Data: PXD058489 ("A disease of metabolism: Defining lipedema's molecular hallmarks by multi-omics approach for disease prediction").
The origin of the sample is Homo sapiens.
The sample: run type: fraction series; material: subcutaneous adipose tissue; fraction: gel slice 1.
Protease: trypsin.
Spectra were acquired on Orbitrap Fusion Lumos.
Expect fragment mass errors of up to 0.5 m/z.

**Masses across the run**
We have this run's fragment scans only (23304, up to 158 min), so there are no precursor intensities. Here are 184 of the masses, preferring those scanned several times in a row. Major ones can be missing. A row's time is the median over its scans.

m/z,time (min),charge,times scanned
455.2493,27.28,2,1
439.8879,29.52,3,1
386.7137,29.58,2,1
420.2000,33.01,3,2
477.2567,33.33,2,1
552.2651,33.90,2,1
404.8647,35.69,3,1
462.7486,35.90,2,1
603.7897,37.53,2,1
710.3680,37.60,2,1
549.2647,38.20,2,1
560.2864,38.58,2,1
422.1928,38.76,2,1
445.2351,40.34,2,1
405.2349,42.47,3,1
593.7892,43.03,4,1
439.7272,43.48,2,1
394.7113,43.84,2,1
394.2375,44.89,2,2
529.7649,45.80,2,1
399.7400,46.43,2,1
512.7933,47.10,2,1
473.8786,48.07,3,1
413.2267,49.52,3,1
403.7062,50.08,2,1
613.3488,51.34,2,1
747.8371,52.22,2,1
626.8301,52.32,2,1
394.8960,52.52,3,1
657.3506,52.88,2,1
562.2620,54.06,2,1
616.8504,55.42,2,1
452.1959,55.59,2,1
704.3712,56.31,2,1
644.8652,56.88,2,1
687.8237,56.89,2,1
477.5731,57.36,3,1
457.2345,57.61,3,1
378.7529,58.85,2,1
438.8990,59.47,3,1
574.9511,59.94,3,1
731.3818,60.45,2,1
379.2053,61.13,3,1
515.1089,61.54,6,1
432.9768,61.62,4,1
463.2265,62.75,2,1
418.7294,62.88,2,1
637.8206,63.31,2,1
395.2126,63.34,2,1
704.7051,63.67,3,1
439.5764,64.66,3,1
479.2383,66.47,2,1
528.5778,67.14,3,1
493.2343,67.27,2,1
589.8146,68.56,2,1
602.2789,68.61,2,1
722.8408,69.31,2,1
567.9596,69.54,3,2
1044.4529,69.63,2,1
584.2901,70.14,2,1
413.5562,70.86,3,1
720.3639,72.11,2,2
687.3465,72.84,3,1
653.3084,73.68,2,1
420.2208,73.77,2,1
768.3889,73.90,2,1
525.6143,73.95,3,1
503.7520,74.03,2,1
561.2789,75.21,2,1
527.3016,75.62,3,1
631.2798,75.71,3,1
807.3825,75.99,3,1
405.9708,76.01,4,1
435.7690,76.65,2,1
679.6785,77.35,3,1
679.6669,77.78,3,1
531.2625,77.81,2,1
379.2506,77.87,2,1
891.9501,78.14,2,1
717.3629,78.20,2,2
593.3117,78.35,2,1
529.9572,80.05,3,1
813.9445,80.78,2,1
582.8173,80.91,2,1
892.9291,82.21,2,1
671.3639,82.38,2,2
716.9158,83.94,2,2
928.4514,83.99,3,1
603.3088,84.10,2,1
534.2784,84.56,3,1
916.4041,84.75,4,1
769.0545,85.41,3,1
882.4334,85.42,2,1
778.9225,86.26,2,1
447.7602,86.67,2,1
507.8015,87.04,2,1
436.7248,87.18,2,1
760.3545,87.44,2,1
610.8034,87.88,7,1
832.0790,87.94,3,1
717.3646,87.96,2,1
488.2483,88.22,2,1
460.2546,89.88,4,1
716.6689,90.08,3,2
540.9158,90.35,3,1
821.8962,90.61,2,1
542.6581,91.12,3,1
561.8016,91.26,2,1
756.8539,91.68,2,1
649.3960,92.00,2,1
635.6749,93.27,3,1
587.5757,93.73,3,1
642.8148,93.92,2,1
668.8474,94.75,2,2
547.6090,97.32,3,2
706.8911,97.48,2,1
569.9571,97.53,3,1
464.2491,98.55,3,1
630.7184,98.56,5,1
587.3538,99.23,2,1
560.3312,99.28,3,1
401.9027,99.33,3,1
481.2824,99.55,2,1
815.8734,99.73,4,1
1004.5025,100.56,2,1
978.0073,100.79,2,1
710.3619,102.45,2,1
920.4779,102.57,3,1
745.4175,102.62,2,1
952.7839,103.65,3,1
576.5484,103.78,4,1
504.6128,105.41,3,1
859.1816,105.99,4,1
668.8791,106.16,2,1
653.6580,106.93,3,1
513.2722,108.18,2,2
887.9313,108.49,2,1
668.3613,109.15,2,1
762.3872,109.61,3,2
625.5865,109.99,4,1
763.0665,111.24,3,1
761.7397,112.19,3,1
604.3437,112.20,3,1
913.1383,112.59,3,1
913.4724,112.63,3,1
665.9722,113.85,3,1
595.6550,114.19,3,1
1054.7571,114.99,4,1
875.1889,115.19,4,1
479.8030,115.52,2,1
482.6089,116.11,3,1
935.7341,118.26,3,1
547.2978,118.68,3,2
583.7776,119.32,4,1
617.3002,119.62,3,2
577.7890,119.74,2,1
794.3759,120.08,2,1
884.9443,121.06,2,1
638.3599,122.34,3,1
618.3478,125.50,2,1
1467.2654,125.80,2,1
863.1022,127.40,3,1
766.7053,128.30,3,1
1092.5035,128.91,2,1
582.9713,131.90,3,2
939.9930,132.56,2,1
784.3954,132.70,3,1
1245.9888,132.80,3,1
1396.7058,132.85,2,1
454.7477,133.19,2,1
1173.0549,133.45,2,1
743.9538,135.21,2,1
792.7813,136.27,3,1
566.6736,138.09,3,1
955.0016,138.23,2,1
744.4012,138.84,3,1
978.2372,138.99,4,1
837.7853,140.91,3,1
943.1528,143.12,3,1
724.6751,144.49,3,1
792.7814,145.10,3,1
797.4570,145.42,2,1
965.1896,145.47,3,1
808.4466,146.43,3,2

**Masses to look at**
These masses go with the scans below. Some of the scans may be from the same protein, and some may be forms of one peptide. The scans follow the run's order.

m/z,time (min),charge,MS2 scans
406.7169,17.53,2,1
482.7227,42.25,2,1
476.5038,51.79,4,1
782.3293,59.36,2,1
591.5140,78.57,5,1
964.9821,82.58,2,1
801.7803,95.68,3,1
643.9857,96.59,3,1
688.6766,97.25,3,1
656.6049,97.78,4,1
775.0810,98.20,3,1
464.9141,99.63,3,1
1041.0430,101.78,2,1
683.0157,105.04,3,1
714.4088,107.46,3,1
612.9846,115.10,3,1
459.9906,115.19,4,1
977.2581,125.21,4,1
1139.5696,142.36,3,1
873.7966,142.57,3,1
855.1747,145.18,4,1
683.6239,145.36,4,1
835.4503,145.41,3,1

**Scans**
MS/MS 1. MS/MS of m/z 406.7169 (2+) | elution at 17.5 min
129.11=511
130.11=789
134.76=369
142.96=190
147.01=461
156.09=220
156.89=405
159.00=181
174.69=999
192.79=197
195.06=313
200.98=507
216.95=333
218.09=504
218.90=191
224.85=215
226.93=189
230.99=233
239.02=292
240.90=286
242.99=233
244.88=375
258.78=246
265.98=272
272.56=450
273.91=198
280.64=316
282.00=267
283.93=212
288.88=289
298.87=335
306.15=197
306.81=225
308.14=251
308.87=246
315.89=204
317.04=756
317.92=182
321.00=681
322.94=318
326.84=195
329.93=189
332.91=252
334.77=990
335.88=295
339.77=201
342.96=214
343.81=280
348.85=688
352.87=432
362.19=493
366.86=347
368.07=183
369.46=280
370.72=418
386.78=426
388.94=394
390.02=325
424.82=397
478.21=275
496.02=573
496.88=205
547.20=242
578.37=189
Peak labels:
* 129.11 = b2 or y1-H2O
* 147.01 = y1
* 218.09 = y2
* 265.98 = b3
* 317.04 = y3
* 496.02 = b5
* 496.88 = b5 iso1
* 547.20 = y5
Putative peptide: AGHTEVAK
Certainty: 0.99
Source protein: Ankyrin-1 (ANK1, P16157)

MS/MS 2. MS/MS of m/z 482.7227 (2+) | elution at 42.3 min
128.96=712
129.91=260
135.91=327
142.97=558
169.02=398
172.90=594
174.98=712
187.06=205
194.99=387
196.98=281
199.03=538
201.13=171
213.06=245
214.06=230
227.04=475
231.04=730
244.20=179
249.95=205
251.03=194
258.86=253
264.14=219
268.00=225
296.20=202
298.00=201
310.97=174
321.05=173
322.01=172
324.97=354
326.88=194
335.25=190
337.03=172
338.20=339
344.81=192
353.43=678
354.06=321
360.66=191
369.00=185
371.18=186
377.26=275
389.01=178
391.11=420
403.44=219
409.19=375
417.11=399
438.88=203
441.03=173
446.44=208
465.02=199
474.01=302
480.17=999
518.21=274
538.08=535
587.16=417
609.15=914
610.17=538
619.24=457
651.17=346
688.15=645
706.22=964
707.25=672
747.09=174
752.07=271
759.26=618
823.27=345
Peak labels:
* 135.91 = immonium Y
* 174.98 = y1
* 231.04 = a2
* 258.86 = b2
* 321.05 = y2-NH3
* 338.20 = y2
* 391.11 = y3-H2O
* 409.19 = y3
* 480.17 = y4
* 538.08 = b5-H2O
* 609.15 = y5
* 706.22 = y6
Putative peptide: EEPEAAYR
Certainty: 0.99
Source protein: Chondroitin sulfate proteoglycan 4 (CSPG4, Q6UVK1)

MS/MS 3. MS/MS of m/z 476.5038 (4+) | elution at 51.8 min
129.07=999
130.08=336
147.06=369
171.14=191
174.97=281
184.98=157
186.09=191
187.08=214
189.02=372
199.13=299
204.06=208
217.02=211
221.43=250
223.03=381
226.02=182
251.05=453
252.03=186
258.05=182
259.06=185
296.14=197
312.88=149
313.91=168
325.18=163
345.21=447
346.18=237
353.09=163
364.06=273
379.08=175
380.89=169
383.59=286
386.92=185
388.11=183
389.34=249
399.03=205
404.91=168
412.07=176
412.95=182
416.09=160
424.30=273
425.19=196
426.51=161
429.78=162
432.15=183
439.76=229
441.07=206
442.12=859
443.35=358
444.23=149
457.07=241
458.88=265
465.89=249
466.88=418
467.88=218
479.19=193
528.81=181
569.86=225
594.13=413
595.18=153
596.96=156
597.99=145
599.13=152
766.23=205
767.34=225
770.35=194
Peak labels:
* 129.07 = y1-H2O
* 147.06 = y1
* 223.03 = a2
* 251.05 = b2
* 345.21 = y3
* 364.06 = b3
* 383.59 = b7^2 or y7^2
* 442.12 = y4
* 479.19 = b4
* 594.13 = b5
* 595.18 = b5 iso1
* 766.23 = b7 or y7
* 770.35 = y14^2
Putative peptide: HLLDDN(deam)GQDKPVKPPTK
Certainty: 0.95
Source protein: Calpastatin (CAST, P20810)

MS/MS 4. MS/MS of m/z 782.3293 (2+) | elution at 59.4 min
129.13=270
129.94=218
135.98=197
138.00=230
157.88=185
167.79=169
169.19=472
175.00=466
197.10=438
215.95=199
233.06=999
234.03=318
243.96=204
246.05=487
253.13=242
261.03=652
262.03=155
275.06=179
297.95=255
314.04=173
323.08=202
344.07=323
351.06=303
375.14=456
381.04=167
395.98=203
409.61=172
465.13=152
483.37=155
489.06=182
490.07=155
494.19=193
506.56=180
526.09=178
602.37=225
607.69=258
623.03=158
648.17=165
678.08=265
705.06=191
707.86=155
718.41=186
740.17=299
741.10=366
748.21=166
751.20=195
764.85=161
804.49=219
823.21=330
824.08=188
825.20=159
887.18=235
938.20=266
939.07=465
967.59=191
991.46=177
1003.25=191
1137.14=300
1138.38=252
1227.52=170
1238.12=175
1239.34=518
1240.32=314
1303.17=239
Peak labels: nothing assigned
Putative peptide: unidentified

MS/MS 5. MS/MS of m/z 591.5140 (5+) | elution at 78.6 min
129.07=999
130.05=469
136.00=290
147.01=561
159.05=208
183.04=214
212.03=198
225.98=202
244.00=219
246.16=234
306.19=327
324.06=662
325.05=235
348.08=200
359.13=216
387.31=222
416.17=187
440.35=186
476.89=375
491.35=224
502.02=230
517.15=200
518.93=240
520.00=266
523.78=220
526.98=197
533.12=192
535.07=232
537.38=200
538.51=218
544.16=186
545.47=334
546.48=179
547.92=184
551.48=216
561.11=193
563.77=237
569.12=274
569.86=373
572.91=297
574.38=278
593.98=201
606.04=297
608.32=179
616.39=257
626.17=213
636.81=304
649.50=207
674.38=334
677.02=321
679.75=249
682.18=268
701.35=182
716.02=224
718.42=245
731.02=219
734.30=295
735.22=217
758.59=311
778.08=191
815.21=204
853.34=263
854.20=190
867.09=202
Peak labels:
* 129.07 = y1-H2O
* 147.01 = y1
* 159.05 = a2
* 246.16 = y2
* 324.06 = b3
* 359.13 = y3
* 476.89 = y8^2
* 517.15 = b5-H2O
* 535.07 = b5
* 545.47 = y9^2
* 574.38 = b12^2
* 606.04 = b6
* 677.02 = b7
* 701.35 = y6
* 734.30 = b8
* 815.21 = y7
* 853.34 = y15^2
Putative peptide: DAHPNAAGKN(deam)GLTPLHVAVHHNNLDIVK
Certainty: 0.80
Source protein: Ankyrin-1 (ANK1, P16157), if the peptide is right

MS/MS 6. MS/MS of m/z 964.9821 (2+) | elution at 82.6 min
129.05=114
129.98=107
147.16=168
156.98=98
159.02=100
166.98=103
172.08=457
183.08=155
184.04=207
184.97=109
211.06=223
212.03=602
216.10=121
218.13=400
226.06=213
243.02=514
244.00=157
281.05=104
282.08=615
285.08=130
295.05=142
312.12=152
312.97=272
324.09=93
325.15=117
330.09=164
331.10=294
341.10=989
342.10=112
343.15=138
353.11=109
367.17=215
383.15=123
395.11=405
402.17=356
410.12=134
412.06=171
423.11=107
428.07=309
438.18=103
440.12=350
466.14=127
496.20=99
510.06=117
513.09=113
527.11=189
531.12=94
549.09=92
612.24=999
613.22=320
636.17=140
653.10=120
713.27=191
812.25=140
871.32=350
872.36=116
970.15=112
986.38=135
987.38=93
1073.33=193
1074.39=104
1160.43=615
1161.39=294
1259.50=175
Peak labels:
* 129.05 = y1-H2O
* 147.16 = y1
* 172.08 = b2
* 218.13 = y2
* 226.06 = b3-NH3
* 243.02 = b3
* 312.12 = b4-H2O
* 312.97 = b4-NH3 or y3-H2O
* 330.09 = b4
* 331.10 = y3
* 402.17 = y4
* 410.12 = b5-NH3
* 513.09 = a6
* 612.24 = y6
* 613.22 = y6 iso1
* 653.10 = b7-NH3
* 713.27 = y7
* 871.32 = y9
* 872.36 = y9 iso1
* 986.38 = y10
* 987.38 = y10 iso1
* 1073.33 = y11
* 1074.39 = y11 iso1
* 1160.43 = y12
* 1161.39 = y12 iso1
* 1259.50 = y13
Putative peptide: NGASPNEVSSDGTTPLAIAK
Certainty: 0.99
Source protein: Ankyrin-1 (ANK1, P16157)

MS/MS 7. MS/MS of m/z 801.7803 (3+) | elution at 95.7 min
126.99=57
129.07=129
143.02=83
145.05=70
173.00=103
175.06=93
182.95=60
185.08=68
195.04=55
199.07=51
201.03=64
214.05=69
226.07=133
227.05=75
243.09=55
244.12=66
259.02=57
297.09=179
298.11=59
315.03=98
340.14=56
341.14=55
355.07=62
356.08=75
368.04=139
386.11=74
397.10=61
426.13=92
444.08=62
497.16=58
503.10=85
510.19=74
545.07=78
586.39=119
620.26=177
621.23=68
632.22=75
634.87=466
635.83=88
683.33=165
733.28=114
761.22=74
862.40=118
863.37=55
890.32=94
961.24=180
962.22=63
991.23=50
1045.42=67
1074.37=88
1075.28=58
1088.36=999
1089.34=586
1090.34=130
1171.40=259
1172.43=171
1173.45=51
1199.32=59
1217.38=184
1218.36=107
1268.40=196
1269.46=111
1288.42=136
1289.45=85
Peak labels:
* 175.06 = y1
* 185.08 = a2
* 195.04 = b2-H2O
* 244.12 = y2-H2O
* 315.03 = y3-H2O
* 426.13 = b7^2
* 503.10 = y5
* 586.39 = y11^2
* 632.22 = y6
* 634.87 = y12^2
* 683.33 = y13^2
* 761.22 = y7
* 890.32 = y8
* 961.24 = y9
* 962.22 = y9 iso1
* 1074.37 = y10
* 1075.28 = y10 iso1
* 1171.40 = y11
* 1172.43 = y11 iso1
* 1268.40 = y12
* 1269.46 = y12 iso1
Putative peptide: LVKPQK(carb)LSTPPPLAEEEGLASR
Certainty: 0.45
Close rivals: (carb)-LVKPQKLSTPPPLAEEEGLASR - 0.15; LVK(carb)PQKLSTPPPLAEEEGLASR - 0.10
Source protein: Ankyrin-1 (ANK1, P16157), if the peptide is right

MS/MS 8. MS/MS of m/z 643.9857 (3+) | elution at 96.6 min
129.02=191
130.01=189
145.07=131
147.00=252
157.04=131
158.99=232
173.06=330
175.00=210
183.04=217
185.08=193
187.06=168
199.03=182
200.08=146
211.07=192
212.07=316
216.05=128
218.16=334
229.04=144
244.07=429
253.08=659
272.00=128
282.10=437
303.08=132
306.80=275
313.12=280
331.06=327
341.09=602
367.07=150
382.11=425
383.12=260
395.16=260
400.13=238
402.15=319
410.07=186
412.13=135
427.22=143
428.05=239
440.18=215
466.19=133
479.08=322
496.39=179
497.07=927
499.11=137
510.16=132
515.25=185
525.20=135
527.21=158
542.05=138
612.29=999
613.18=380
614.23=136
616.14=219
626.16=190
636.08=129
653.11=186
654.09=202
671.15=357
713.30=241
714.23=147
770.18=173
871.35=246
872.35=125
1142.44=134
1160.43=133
Relative to scan 6, the neutral mass is about 0.99 Da heavier. The peaks in common include that scan's y1, y2, y4, y6, y7, y9 and y12.
Peak labels:
* 129.02 = y1-H2O
* 147.00 = y1
* 173.06 = b2
* 216.05 = a3
* 218.16 = y2
* 244.07 = b3
* 306.80 = y6^2
* 313.12 = y3-H2O
* 331.06 = b4 or y3
* 402.15 = y4
* 410.07 = b5-H2O
* 428.05 = b5
* 515.25 = y5
* 542.05 = b6
* 612.29 = y6
* 613.18 = y6 iso1
* 653.11 = b7-H2O
* 654.09 = b7-NH3
* 671.15 = b7
* 713.30 = y7
* 770.18 = b8
* 871.35 = y9
* 872.35 = y9 iso1
* 1160.43 = y12
Putative peptide: N(deam)GASPNEVSSDGTTPLAIAK
Certainty: 0.98
Source protein: Ankyrin-1 (ANK1, P16157)

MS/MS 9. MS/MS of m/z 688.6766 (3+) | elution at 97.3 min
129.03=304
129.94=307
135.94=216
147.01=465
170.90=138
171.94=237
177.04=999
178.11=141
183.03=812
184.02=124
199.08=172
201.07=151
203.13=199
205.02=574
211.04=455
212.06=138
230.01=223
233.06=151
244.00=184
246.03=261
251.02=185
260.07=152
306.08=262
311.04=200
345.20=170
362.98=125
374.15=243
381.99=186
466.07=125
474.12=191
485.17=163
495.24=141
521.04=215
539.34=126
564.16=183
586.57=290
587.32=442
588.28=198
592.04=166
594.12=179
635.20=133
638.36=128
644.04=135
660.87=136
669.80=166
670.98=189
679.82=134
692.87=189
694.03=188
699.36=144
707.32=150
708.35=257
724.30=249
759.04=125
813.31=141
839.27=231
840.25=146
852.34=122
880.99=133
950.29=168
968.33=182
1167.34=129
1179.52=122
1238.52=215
Peak labels:
* 129.03 = y1-H2O
* 129.94 = y1-NH3
* 135.94 = immonium Y
* 147.01 = y1
* 177.04 = a2
* 205.02 = b2
* 246.03 = y2
* 306.08 = b3
* 345.20 = y3
* 474.12 = y4
* 485.17 = b9^2 or y8^2
* 587.32 = y5
* 588.28 = y5 iso1
* 670.98 = b12^2
* 707.32 = y6-NH3
* 724.30 = y6
* 839.27 = y7
* 840.25 = y7 iso1
* 968.33 = b9 or y8
* 1238.52 = y11
Putative peptide: GFTPLYM(ox)AAQEN(deam)HLEVVK
Certainty: 0.95
Source protein: Ankyrin-1 (ANK1, P16157) (or a close relative)

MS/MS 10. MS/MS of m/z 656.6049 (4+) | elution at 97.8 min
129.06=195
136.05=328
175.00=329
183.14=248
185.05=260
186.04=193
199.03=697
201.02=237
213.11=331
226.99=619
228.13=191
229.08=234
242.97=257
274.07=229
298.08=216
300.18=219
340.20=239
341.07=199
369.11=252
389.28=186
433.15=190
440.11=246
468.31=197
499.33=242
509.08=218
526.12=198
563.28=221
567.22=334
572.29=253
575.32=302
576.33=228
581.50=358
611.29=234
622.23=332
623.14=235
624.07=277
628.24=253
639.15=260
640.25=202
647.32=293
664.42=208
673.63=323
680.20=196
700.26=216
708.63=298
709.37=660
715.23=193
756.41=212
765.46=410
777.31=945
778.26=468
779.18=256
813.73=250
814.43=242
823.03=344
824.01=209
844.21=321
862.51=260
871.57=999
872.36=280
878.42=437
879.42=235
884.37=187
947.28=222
Peak labels:
* 175.00 = y1
* 199.03 = a2
* 226.99 = b2
* 229.08 = y2-NH3
* 340.20 = b3
* 389.28 = y7^2
* 567.22 = y5
* 572.29 = y11^2
* 581.50 = y17^3
* 673.63 = y13^2
* 680.20 = y6 or b6-NH3
* 709.37 = y14^2
* 765.46 = y15^2
* 777.31 = y7
* 778.26 = y7 iso1
* 823.03 = y16^2
* 871.57 = y17^2
* 878.42 = y8
* 879.42 = y8 iso1
Putative peptide: LLLENNANPN(deam)LATTAGHTPLHIAAR
Certainty: 0.80
Source protein: Ankyrin-1 (ANK1, P16157), if the peptide is right

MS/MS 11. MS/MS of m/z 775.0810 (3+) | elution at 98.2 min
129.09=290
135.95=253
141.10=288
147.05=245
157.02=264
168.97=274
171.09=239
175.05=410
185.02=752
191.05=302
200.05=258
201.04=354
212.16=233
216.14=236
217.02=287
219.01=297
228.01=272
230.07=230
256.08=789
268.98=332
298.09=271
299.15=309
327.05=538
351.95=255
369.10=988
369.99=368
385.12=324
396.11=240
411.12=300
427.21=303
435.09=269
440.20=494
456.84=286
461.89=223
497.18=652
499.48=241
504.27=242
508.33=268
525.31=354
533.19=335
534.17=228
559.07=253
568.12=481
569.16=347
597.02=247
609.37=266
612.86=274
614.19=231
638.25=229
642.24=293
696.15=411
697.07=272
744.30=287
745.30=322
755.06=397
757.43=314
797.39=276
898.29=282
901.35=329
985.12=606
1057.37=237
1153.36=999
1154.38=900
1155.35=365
Peak labels:
* 157.02 = a2 or y1-H2O
* 175.05 = y1
* 185.02 = b2
* 228.01 = a3
* 256.08 = b3
* 327.05 = b4
* 369.10 = y3
* 440.20 = b5 or y4
* 497.18 = y5
* 568.12 = y6
* 638.25 = b7-H2O
* 696.15 = y7
* 797.39 = y8
* 898.29 = y9
* 1153.36 = y12
* 1154.38 = y12 iso1
Putative peptide: LAAAISEVVSQTPASTTQAGAPPR
Certainty: 0.99
Source protein: Calpastatin (CAST, P20810)

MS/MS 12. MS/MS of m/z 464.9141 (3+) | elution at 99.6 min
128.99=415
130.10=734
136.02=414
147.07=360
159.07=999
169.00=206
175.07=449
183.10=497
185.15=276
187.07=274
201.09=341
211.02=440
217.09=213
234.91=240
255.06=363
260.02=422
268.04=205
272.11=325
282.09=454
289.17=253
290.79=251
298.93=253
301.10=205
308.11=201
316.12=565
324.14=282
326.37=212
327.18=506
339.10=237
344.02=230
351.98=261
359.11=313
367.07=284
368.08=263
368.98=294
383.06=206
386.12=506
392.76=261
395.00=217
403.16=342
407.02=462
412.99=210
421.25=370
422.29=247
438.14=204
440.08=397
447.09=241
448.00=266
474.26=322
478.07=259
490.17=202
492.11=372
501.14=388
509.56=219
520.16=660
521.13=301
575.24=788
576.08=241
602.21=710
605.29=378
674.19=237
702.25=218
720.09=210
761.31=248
Peak labels:
* 159.07 = immonium W
* 175.07 = y1
* 183.10 = a2
* 211.02 = b2
* 272.11 = y2
* 324.14 = b3
* 386.12 = y3
* 403.16 = b4-H2O
* 421.25 = b4
* 501.14 = y4
* 602.21 = y5
* 605.29 = b6
Putative peptide: IPLPPSWTDNPR
Certainty: 0.99
Source protein: Ankyrin-1 (ANK1, P16157)

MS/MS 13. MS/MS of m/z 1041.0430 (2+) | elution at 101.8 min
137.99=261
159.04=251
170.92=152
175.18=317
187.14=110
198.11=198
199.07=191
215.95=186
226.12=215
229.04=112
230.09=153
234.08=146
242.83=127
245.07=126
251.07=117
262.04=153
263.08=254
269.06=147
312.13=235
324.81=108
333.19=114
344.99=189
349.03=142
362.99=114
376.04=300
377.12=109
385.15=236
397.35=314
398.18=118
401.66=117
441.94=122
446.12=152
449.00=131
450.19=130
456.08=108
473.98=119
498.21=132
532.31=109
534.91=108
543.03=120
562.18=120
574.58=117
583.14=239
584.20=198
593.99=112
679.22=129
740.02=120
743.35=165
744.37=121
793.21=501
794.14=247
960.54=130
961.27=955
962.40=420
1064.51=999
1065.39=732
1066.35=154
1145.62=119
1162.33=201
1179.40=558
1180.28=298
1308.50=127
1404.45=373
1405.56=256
Peak labels:
* 175.18 = y1
* 215.95 = b3
* 262.04 = y2
* 333.19 = y3
* 446.12 = y4
* 583.14 = y5
* 679.22 = y6-NH3
* 793.21 = y7
* 794.14 = y7 iso1
* 1064.51 = y10
* 1065.39 = y10 iso1
* 1179.40 = y11
* 1180.28 = y11 iso1
* 1404.45 = y13
* 1405.56 = y13 iso1
Putative peptide: GASVNFTPQN(deam)GITPLHIASR
Certainty: 0.95
Source protein: Ankyrin-1 (ANK1, P16157)

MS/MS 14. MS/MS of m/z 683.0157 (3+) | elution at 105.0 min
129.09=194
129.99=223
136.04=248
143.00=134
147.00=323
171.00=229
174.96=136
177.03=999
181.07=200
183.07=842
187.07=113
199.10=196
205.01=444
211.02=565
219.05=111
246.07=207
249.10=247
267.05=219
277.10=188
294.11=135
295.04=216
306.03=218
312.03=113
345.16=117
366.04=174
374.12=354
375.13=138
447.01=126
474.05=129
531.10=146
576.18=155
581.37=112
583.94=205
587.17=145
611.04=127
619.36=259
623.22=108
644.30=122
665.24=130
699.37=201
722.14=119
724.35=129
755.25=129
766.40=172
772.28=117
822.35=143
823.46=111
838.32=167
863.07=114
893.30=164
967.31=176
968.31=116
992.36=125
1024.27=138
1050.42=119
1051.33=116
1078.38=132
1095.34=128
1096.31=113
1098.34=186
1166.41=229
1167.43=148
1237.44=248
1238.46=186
Relative to scan 9, this peptide measures about 16.98 Da lighter. Shared peaks include scan 9's b2, b3, y1, y2, y3, y4, y5 and y6.
Peak labels:
* 129.99 = y1-NH3
* 136.04 = immonium Y
* 147.00 = y1
* 177.03 = a2
* 187.07 = b2-H2O
* 205.01 = b2
* 246.07 = y2
* 294.11 = y5^2
* 306.03 = b3
* 345.16 = y3
* 366.04 = y9^3
* 474.05 = y4
* 583.94 = y10^2
* 587.17 = y5
* 619.36 = y11^2
* 724.35 = y6
* 766.40 = y13^2
* 838.32 = y7
* 967.31 = y8
* 968.31 = y8 iso1
* 1095.34 = y9
* 1096.31 = y9 iso1
* 1166.41 = y10
* 1167.43 = y10 iso1
* 1237.44 = y11
* 1238.46 = y11 iso1
Putative peptide: GFTPLYMAAQENHLEVVK
Certainty: 0.99
Source protein: Ankyrin-1 (ANK1, P16157) (or a close relative)

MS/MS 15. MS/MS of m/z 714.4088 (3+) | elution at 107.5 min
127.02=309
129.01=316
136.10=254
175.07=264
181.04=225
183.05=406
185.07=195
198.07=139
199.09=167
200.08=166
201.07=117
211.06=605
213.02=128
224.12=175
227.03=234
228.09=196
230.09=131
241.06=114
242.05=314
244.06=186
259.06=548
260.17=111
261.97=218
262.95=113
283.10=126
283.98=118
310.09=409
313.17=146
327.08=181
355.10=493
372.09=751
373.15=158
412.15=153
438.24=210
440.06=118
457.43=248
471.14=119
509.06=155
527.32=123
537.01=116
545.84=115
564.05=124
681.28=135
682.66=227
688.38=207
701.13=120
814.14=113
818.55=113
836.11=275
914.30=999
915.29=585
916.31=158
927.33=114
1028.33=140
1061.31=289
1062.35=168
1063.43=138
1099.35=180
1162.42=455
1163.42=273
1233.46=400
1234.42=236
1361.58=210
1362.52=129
Peak labels:
* 175.07 = y1
* 241.06 = b2-H2O
* 242.05 = b2-NH3
* 259.06 = b2
* 372.09 = b3
* 373.15 = b3 iso1
* 471.14 = b4
* 681.28 = b6 or y12^2
* 688.38 = y6
* 836.11 = y15^2
* 914.30 = y8
* 915.29 = y8 iso1
* 1061.31 = y9
* 1062.35 = y9 iso1
* 1162.42 = y10
* 1163.42 = y10 iso1
* 1233.46 = y11
* 1234.42 = y11 iso1
* 1361.58 = y12
* 1362.52 = y12 iso1
Putative peptide: SK(carb)LVPLVQATFPENAVTKR
Certainty: 0.80
Close rivals: (carb)-SKLVPLVQATFPENAVTKR - 0.05
Source protein: Ankyrin-1 (ANK1, P16157)

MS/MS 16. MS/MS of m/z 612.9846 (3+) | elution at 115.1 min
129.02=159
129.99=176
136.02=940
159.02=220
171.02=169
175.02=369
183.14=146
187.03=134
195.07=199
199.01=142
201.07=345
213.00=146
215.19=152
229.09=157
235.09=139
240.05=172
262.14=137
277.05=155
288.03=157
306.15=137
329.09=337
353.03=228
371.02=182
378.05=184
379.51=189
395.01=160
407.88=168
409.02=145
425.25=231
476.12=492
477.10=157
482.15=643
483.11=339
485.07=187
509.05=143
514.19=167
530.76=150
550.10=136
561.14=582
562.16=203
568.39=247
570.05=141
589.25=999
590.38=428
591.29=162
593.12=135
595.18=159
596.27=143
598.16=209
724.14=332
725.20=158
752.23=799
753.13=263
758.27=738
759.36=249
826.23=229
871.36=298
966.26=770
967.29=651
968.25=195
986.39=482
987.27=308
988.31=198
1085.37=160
Peak labels:
* 129.02 = a1
* 136.02 = immonium Y
* 175.02 = y1
* 213.00 = y3^2
* 288.03 = y2
* 306.15 = y5^2
* 329.09 = b3
* 425.25 = y3
* 476.12 = b4
* 477.10 = b4 iso1
* 482.15 = y4
* 561.14 = y14^3
* 589.25 = b5
* 590.38 = b5 iso1
* 752.23 = b6
* 753.13 = b6 iso1
* 758.27 = y6
* 759.36 = y6 iso1
* 871.36 = y7
* 966.26 = b8
* 986.39 = y8
* 987.27 = y8 iso1
* 1085.37 = y9
Putative peptide: RGDFIYVDIFEGHLR
Certainty: 0.99
Source protein: Chondroitin sulfate proteoglycan 4 (CSPG4, Q6UVK1)

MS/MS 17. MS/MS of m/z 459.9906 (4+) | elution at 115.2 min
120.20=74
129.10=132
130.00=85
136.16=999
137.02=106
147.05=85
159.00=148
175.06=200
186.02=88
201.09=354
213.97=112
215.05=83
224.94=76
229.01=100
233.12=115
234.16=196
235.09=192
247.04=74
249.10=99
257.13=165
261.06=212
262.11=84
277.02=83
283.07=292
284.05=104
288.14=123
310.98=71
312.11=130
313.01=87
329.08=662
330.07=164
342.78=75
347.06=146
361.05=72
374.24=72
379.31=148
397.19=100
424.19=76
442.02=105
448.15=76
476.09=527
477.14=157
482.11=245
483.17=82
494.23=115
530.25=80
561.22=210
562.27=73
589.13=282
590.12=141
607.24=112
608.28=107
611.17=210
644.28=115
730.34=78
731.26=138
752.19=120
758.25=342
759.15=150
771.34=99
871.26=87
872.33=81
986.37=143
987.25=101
Same neutral mass as scan 16, at another charge and at about the same time. Recurring here: scan 16's b5, b6, y1, y2, y4, y6, y7 and y8.
Peak labels:
* 136.16 = immonium Y
* 175.06 = y1
* 186.02 = a2
* 213.97 = b2
* 288.14 = y2
* 310.98 = b3-H2O
* 329.08 = b3
* 448.15 = a4
* 476.09 = b4
* 477.14 = b4 iso1
* 482.11 = y4
* 483.17 = y4 iso1
* 561.22 = a5 or y14^3
* 589.13 = b5
* 590.12 = b5 iso1
* 611.17 = y5
* 752.19 = b6
* 758.25 = y6
* 759.15 = y6 iso1
* 871.26 = y7
* 986.37 = y8
* 987.25 = y8 iso1
Putative peptide: RGDFIYVDIFEGHLR
Certainty: 0.99
Source protein: Chondroitin sulfate proteoglycan 4 (CSPG4, Q6UVK1)

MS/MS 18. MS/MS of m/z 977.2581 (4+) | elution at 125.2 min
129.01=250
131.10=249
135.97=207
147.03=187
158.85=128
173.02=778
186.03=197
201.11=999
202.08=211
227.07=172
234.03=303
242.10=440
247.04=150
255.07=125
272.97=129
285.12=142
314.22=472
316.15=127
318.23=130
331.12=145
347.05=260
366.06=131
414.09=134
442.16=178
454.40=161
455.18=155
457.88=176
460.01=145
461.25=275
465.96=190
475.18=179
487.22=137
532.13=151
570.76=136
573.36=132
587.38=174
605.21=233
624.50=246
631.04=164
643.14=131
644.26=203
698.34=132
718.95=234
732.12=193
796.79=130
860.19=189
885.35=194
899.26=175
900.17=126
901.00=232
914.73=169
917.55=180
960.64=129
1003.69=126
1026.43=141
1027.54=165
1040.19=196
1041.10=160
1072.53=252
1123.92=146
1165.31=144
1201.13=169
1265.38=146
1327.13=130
Peak labels:
* 129.01 = y1-H2O
* 135.97 = immonium Y
* 147.03 = y1
* 173.02 = a2
* 201.11 = b2
* 234.03 = y2
* 314.22 = b3
* 347.05 = y3
* 442.16 = b4
* 573.36 = y5
* 605.21 = b5
* 644.26 = y6 or b6-H2O
* 1072.53 = y20^2 or y10-H2O
* 1201.13 = y23^2
* 1265.38 = y24^2
Putative peptide: SLLQYGGSANAESVQGVTPLHLAAQEGHAEM(ox)VALLLSK
Certainty: 0.90
Source protein: Ankyrin-1 (ANK1, P16157)

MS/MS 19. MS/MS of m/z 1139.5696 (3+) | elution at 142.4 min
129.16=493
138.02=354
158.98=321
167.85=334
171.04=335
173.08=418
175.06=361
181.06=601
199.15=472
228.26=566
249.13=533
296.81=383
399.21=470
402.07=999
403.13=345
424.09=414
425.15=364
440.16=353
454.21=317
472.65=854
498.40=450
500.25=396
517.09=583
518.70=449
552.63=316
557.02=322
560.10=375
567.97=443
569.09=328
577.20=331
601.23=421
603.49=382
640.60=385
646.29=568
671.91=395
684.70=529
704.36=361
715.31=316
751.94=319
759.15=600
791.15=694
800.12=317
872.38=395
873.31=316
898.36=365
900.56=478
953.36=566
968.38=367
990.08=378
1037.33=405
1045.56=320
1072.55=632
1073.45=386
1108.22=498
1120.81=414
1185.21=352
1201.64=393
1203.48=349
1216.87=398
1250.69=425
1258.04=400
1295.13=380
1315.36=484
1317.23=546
Peak labels:
* 129.16 = b2^2
* 175.06 = y1
* 402.07 = y3
* 403.13 = y3 iso1
* 517.09 = y4
* 577.20 = b9^2
* 646.29 = y5
* 759.15 = y6
* 872.38 = y7
* 1072.55 = y9
* 1073.45 = y9 iso1
* 1201.64 = y10
* 1216.87 = b20^2
* 1315.36 = y11
Putative peptide: QKDVDKEFYLFPTVFDENESLLLEDNIR
Certainty: 0.90
Source protein: Ceruloplasmin (CP, P00450)

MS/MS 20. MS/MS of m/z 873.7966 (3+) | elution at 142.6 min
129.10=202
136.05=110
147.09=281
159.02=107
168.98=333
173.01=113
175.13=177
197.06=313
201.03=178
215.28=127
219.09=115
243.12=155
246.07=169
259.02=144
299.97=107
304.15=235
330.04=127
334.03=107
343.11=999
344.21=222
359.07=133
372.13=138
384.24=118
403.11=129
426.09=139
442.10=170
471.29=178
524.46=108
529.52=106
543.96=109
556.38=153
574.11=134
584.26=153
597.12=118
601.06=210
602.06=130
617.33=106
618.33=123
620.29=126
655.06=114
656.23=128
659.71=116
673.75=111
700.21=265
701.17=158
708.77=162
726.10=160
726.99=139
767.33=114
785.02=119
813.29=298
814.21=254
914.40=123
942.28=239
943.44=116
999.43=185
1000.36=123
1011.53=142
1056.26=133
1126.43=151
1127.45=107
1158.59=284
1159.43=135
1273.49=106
Peak labels:
* 147.09 = y1
* 246.07 = y2
* 343.11 = y3
* 359.07 = b3
* 442.10 = y4
* 601.06 = b5
* 617.33 = b11^2
* 673.75 = b12^2
* 700.21 = b6
* 701.17 = b6 iso1
* 813.29 = y8 or b7
* 942.28 = b8
* 943.44 = b8 iso1
* 999.43 = b9
* 1000.36 = b9 iso1
* 1126.43 = y11
* 1127.45 = y11 iso1
* 1273.49 = y12
Putative peptide: SRDIEVLEGM(ox)SLFAELSGNLVPVK
Certainty: 0.99
Source protein: Ankyrin-1 (ANK1, P16157)

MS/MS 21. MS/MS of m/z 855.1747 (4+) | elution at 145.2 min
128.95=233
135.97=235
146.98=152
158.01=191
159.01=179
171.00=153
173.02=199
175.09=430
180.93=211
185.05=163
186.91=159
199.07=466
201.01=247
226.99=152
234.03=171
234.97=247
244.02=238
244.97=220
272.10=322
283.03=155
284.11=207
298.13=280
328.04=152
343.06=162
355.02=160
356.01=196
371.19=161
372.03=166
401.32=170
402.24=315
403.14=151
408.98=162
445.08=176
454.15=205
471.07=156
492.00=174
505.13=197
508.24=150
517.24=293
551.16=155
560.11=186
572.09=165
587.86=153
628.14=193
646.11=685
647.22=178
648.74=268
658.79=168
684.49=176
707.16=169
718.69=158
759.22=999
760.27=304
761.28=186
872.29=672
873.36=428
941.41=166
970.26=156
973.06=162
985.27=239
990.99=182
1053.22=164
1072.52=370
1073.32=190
Compared with scan 19, this peptide measures about 0.98 Da heavier. The peaks in common include that scan's b2^2, y1, y3, y4, y5, y6, y7 and y9.
Peak labels:
* 128.95 = b2^2
* 135.97 = immonium Y
* 158.01 = y1-NH3
* 175.09 = y1
* 355.02 = b3-NH3
* 372.03 = b3
* 402.24 = y3
* 454.15 = b4-NH3
* 471.07 = b4
* 517.24 = y4
* 628.14 = y5-H2O
* 646.11 = y5
* 647.22 = y5 iso1
* 759.22 = y6
* 760.27 = y6 iso1
* 872.29 = y7
* 873.36 = y7 iso1
* 985.27 = y8
* 1072.52 = y9
Putative peptide: QKDVDKEFYLFPTVFDEN(deam)ESLLLEDNIR
Certainty: 0.70
Source protein: Ceruloplasmin (CP, P00450), if the peptide is right

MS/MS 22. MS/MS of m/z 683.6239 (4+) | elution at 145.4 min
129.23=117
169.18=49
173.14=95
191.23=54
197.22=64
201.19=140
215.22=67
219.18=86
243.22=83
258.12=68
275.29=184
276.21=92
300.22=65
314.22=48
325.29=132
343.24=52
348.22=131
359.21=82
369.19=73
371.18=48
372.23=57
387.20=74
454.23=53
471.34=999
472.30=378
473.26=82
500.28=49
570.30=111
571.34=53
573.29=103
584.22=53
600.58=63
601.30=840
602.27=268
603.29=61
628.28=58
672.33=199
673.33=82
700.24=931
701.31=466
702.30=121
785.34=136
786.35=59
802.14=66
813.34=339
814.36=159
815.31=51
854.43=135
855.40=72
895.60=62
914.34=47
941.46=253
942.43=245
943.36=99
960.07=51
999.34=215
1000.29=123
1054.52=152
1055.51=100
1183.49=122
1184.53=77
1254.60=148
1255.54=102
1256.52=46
Against scan 20, the neutral mass is about 112.10 Da heavier. Shared peaks include scan 20's b3, b5, b6 and b9.
Peak labels:
* 258.12 = y2-NH3
* 275.29 = y2
* 359.21 = b3
* 471.34 = y4 or y9^2
* 500.28 = b9^2
* 570.30 = y5
* 571.34 = y5 iso1
* 584.22 = b5-NH3
* 601.30 = b5
* 602.27 = b5 iso1
* 628.28 = y12^2
* 700.24 = b6
* 785.34 = a7
* 813.34 = b7
* 814.36 = b7 iso1
* 854.43 = y8
* 855.40 = y8 iso1
* 895.60 = y17^2
* 914.34 = a8
* 941.46 = y9
* 960.07 = y18^2
* 999.34 = b9
* 1000.29 = b9 iso1
* 1054.52 = y10
* 1055.51 = y10 iso1
* 1183.49 = y11
* 1184.53 = y11 iso1
* 1254.60 = y12
* 1255.54 = y12 iso1
Putative peptide: SRDIEVLEGMSLFAELSGNLVPVKK
Certainty: 0.99
Source protein: Ankyrin-1 (ANK1, P16157)

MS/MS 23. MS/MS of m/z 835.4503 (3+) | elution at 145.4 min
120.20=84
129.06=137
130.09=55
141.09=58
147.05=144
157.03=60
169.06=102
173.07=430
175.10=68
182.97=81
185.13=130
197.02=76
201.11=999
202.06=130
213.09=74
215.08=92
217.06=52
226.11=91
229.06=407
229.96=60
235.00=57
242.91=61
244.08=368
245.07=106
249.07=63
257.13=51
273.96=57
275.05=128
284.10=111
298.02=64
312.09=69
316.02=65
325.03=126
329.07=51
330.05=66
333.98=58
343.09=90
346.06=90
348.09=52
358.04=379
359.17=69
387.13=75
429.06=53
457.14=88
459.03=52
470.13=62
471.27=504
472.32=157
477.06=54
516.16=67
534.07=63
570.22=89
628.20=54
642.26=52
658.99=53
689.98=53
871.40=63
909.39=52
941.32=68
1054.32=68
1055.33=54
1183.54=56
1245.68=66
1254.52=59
Compared with scan 22, this peptide measures about 227.14 Da lighter. Shared peaks include scan 22's y2, y11 and y12.
Peak labels:
* 120.20 = immonium F
* 129.06 = y1-H2O
* 147.05 = y1
* 201.11 = a2
* 229.06 = b2
* 257.13 = y2-H2O
* 275.05 = y2
* 330.05 = a3
* 358.04 = b3
* 359.17 = b3 iso1
* 457.14 = b4
* 471.27 = y4
* 472.32 = y4 iso1
* 570.22 = b5 or y5
* 1183.54 = y11
* 1254.52 = y12
Putative peptide: DIEVLEGM(ox)SLFAELSGNLVPVKK
Certainty: 0.99
Source protein: Ankyrin-1 (ANK1, P16157)

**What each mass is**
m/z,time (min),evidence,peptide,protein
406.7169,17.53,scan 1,AGHTEVAK,ANK1
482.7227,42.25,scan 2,EEPEAAYR,CSPG4
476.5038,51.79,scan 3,HLLDDN(deam)GQDKPVKPPTK,CAST
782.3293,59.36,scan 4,unknown,-
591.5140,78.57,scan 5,DAHPNAAGKN(deam)GLTPLHVAVHHNNLDIVK (uncertain),"ANK1, if the peptide is right"
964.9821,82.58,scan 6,NGASPNEVSSDGTTPLAIAK,ANK1
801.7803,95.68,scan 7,LVKPQK(carb)LSTPPPLAEEEGLASR (only a guess),"ANK1, if the peptide is right"
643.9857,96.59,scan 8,N(deam)GASPNEVSSDGTTPLAIAK,ANK1
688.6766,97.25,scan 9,GFTPLYM(ox)AAQEN(deam)HLEVVK,ANK1 (or a close relative)
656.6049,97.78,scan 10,LLLENNANPN(deam)LATTAGHTPLHIAAR (uncertain),"ANK1, if the peptide is right"
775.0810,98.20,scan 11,LAAAISEVVSQTPASTTQAGAPPR,CAST
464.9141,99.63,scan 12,IPLPPSWTDNPR,ANK1
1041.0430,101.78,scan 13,GASVNFTPQN(deam)GITPLHIASR,ANK1
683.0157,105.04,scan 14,GFTPLYMAAQENHLEVVK,ANK1 (or a close relative)
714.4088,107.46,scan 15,SK(carb)LVPLVQATFPENAVTKR (site uncertain),ANK1
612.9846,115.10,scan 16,RGDFIYVDIFEGHLR,CSPG4
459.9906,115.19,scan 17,RGDFIYVDIFEGHLR,CSPG4
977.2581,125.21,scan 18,SLLQYGGSANAESVQGVTPLHLAAQEGHAEM(ox)VALLLSK,ANK1
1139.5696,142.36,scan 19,QKDVDKEFYLFPTVFDENESLLLEDNIR,CP
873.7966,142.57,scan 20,SRDIEVLEGM(ox)SLFAELSGNLVPVK,ANK1
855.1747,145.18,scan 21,QKDVDKEFYLFPTVFDEN(deam)ESLLLEDNIR (uncertain),"CP, if the peptide is right"
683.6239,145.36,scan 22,SRDIEVLEGMSLFAELSGNLVPVKK,ANK1
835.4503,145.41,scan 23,DIEVLEGM(ox)SLFAELSGNLVPVKK,ANK1

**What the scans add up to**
- Scans 1, 6, 8, 9, 12, 13, 14, 15, 18, 20, 22 and 23: 10 peptides of Ankyrin-1 (ANK1, P16157). These scans cover residues 111-128, 229-248, 447-454, 620-657, 756-775, 1085-1103, 1149-1160 and 1282-1306 of its 1881 residues. 1 of the peptides could also come from a close relative. Scans 5, 7 and 10 may belong here too.
- Scans 2, 16 and 17: 2 peptides of Chondroitin sulfate proteoglycan 4 (CSPG4, Q6UVK1). These scans cover residues 247-261 and 1973-1980 of its 2322 residues.
- Scans 3 and 11: 2 peptides of Calpastatin (CAST, P20810). These scans cover residues 535-558 and 620-636 of its 708 residues.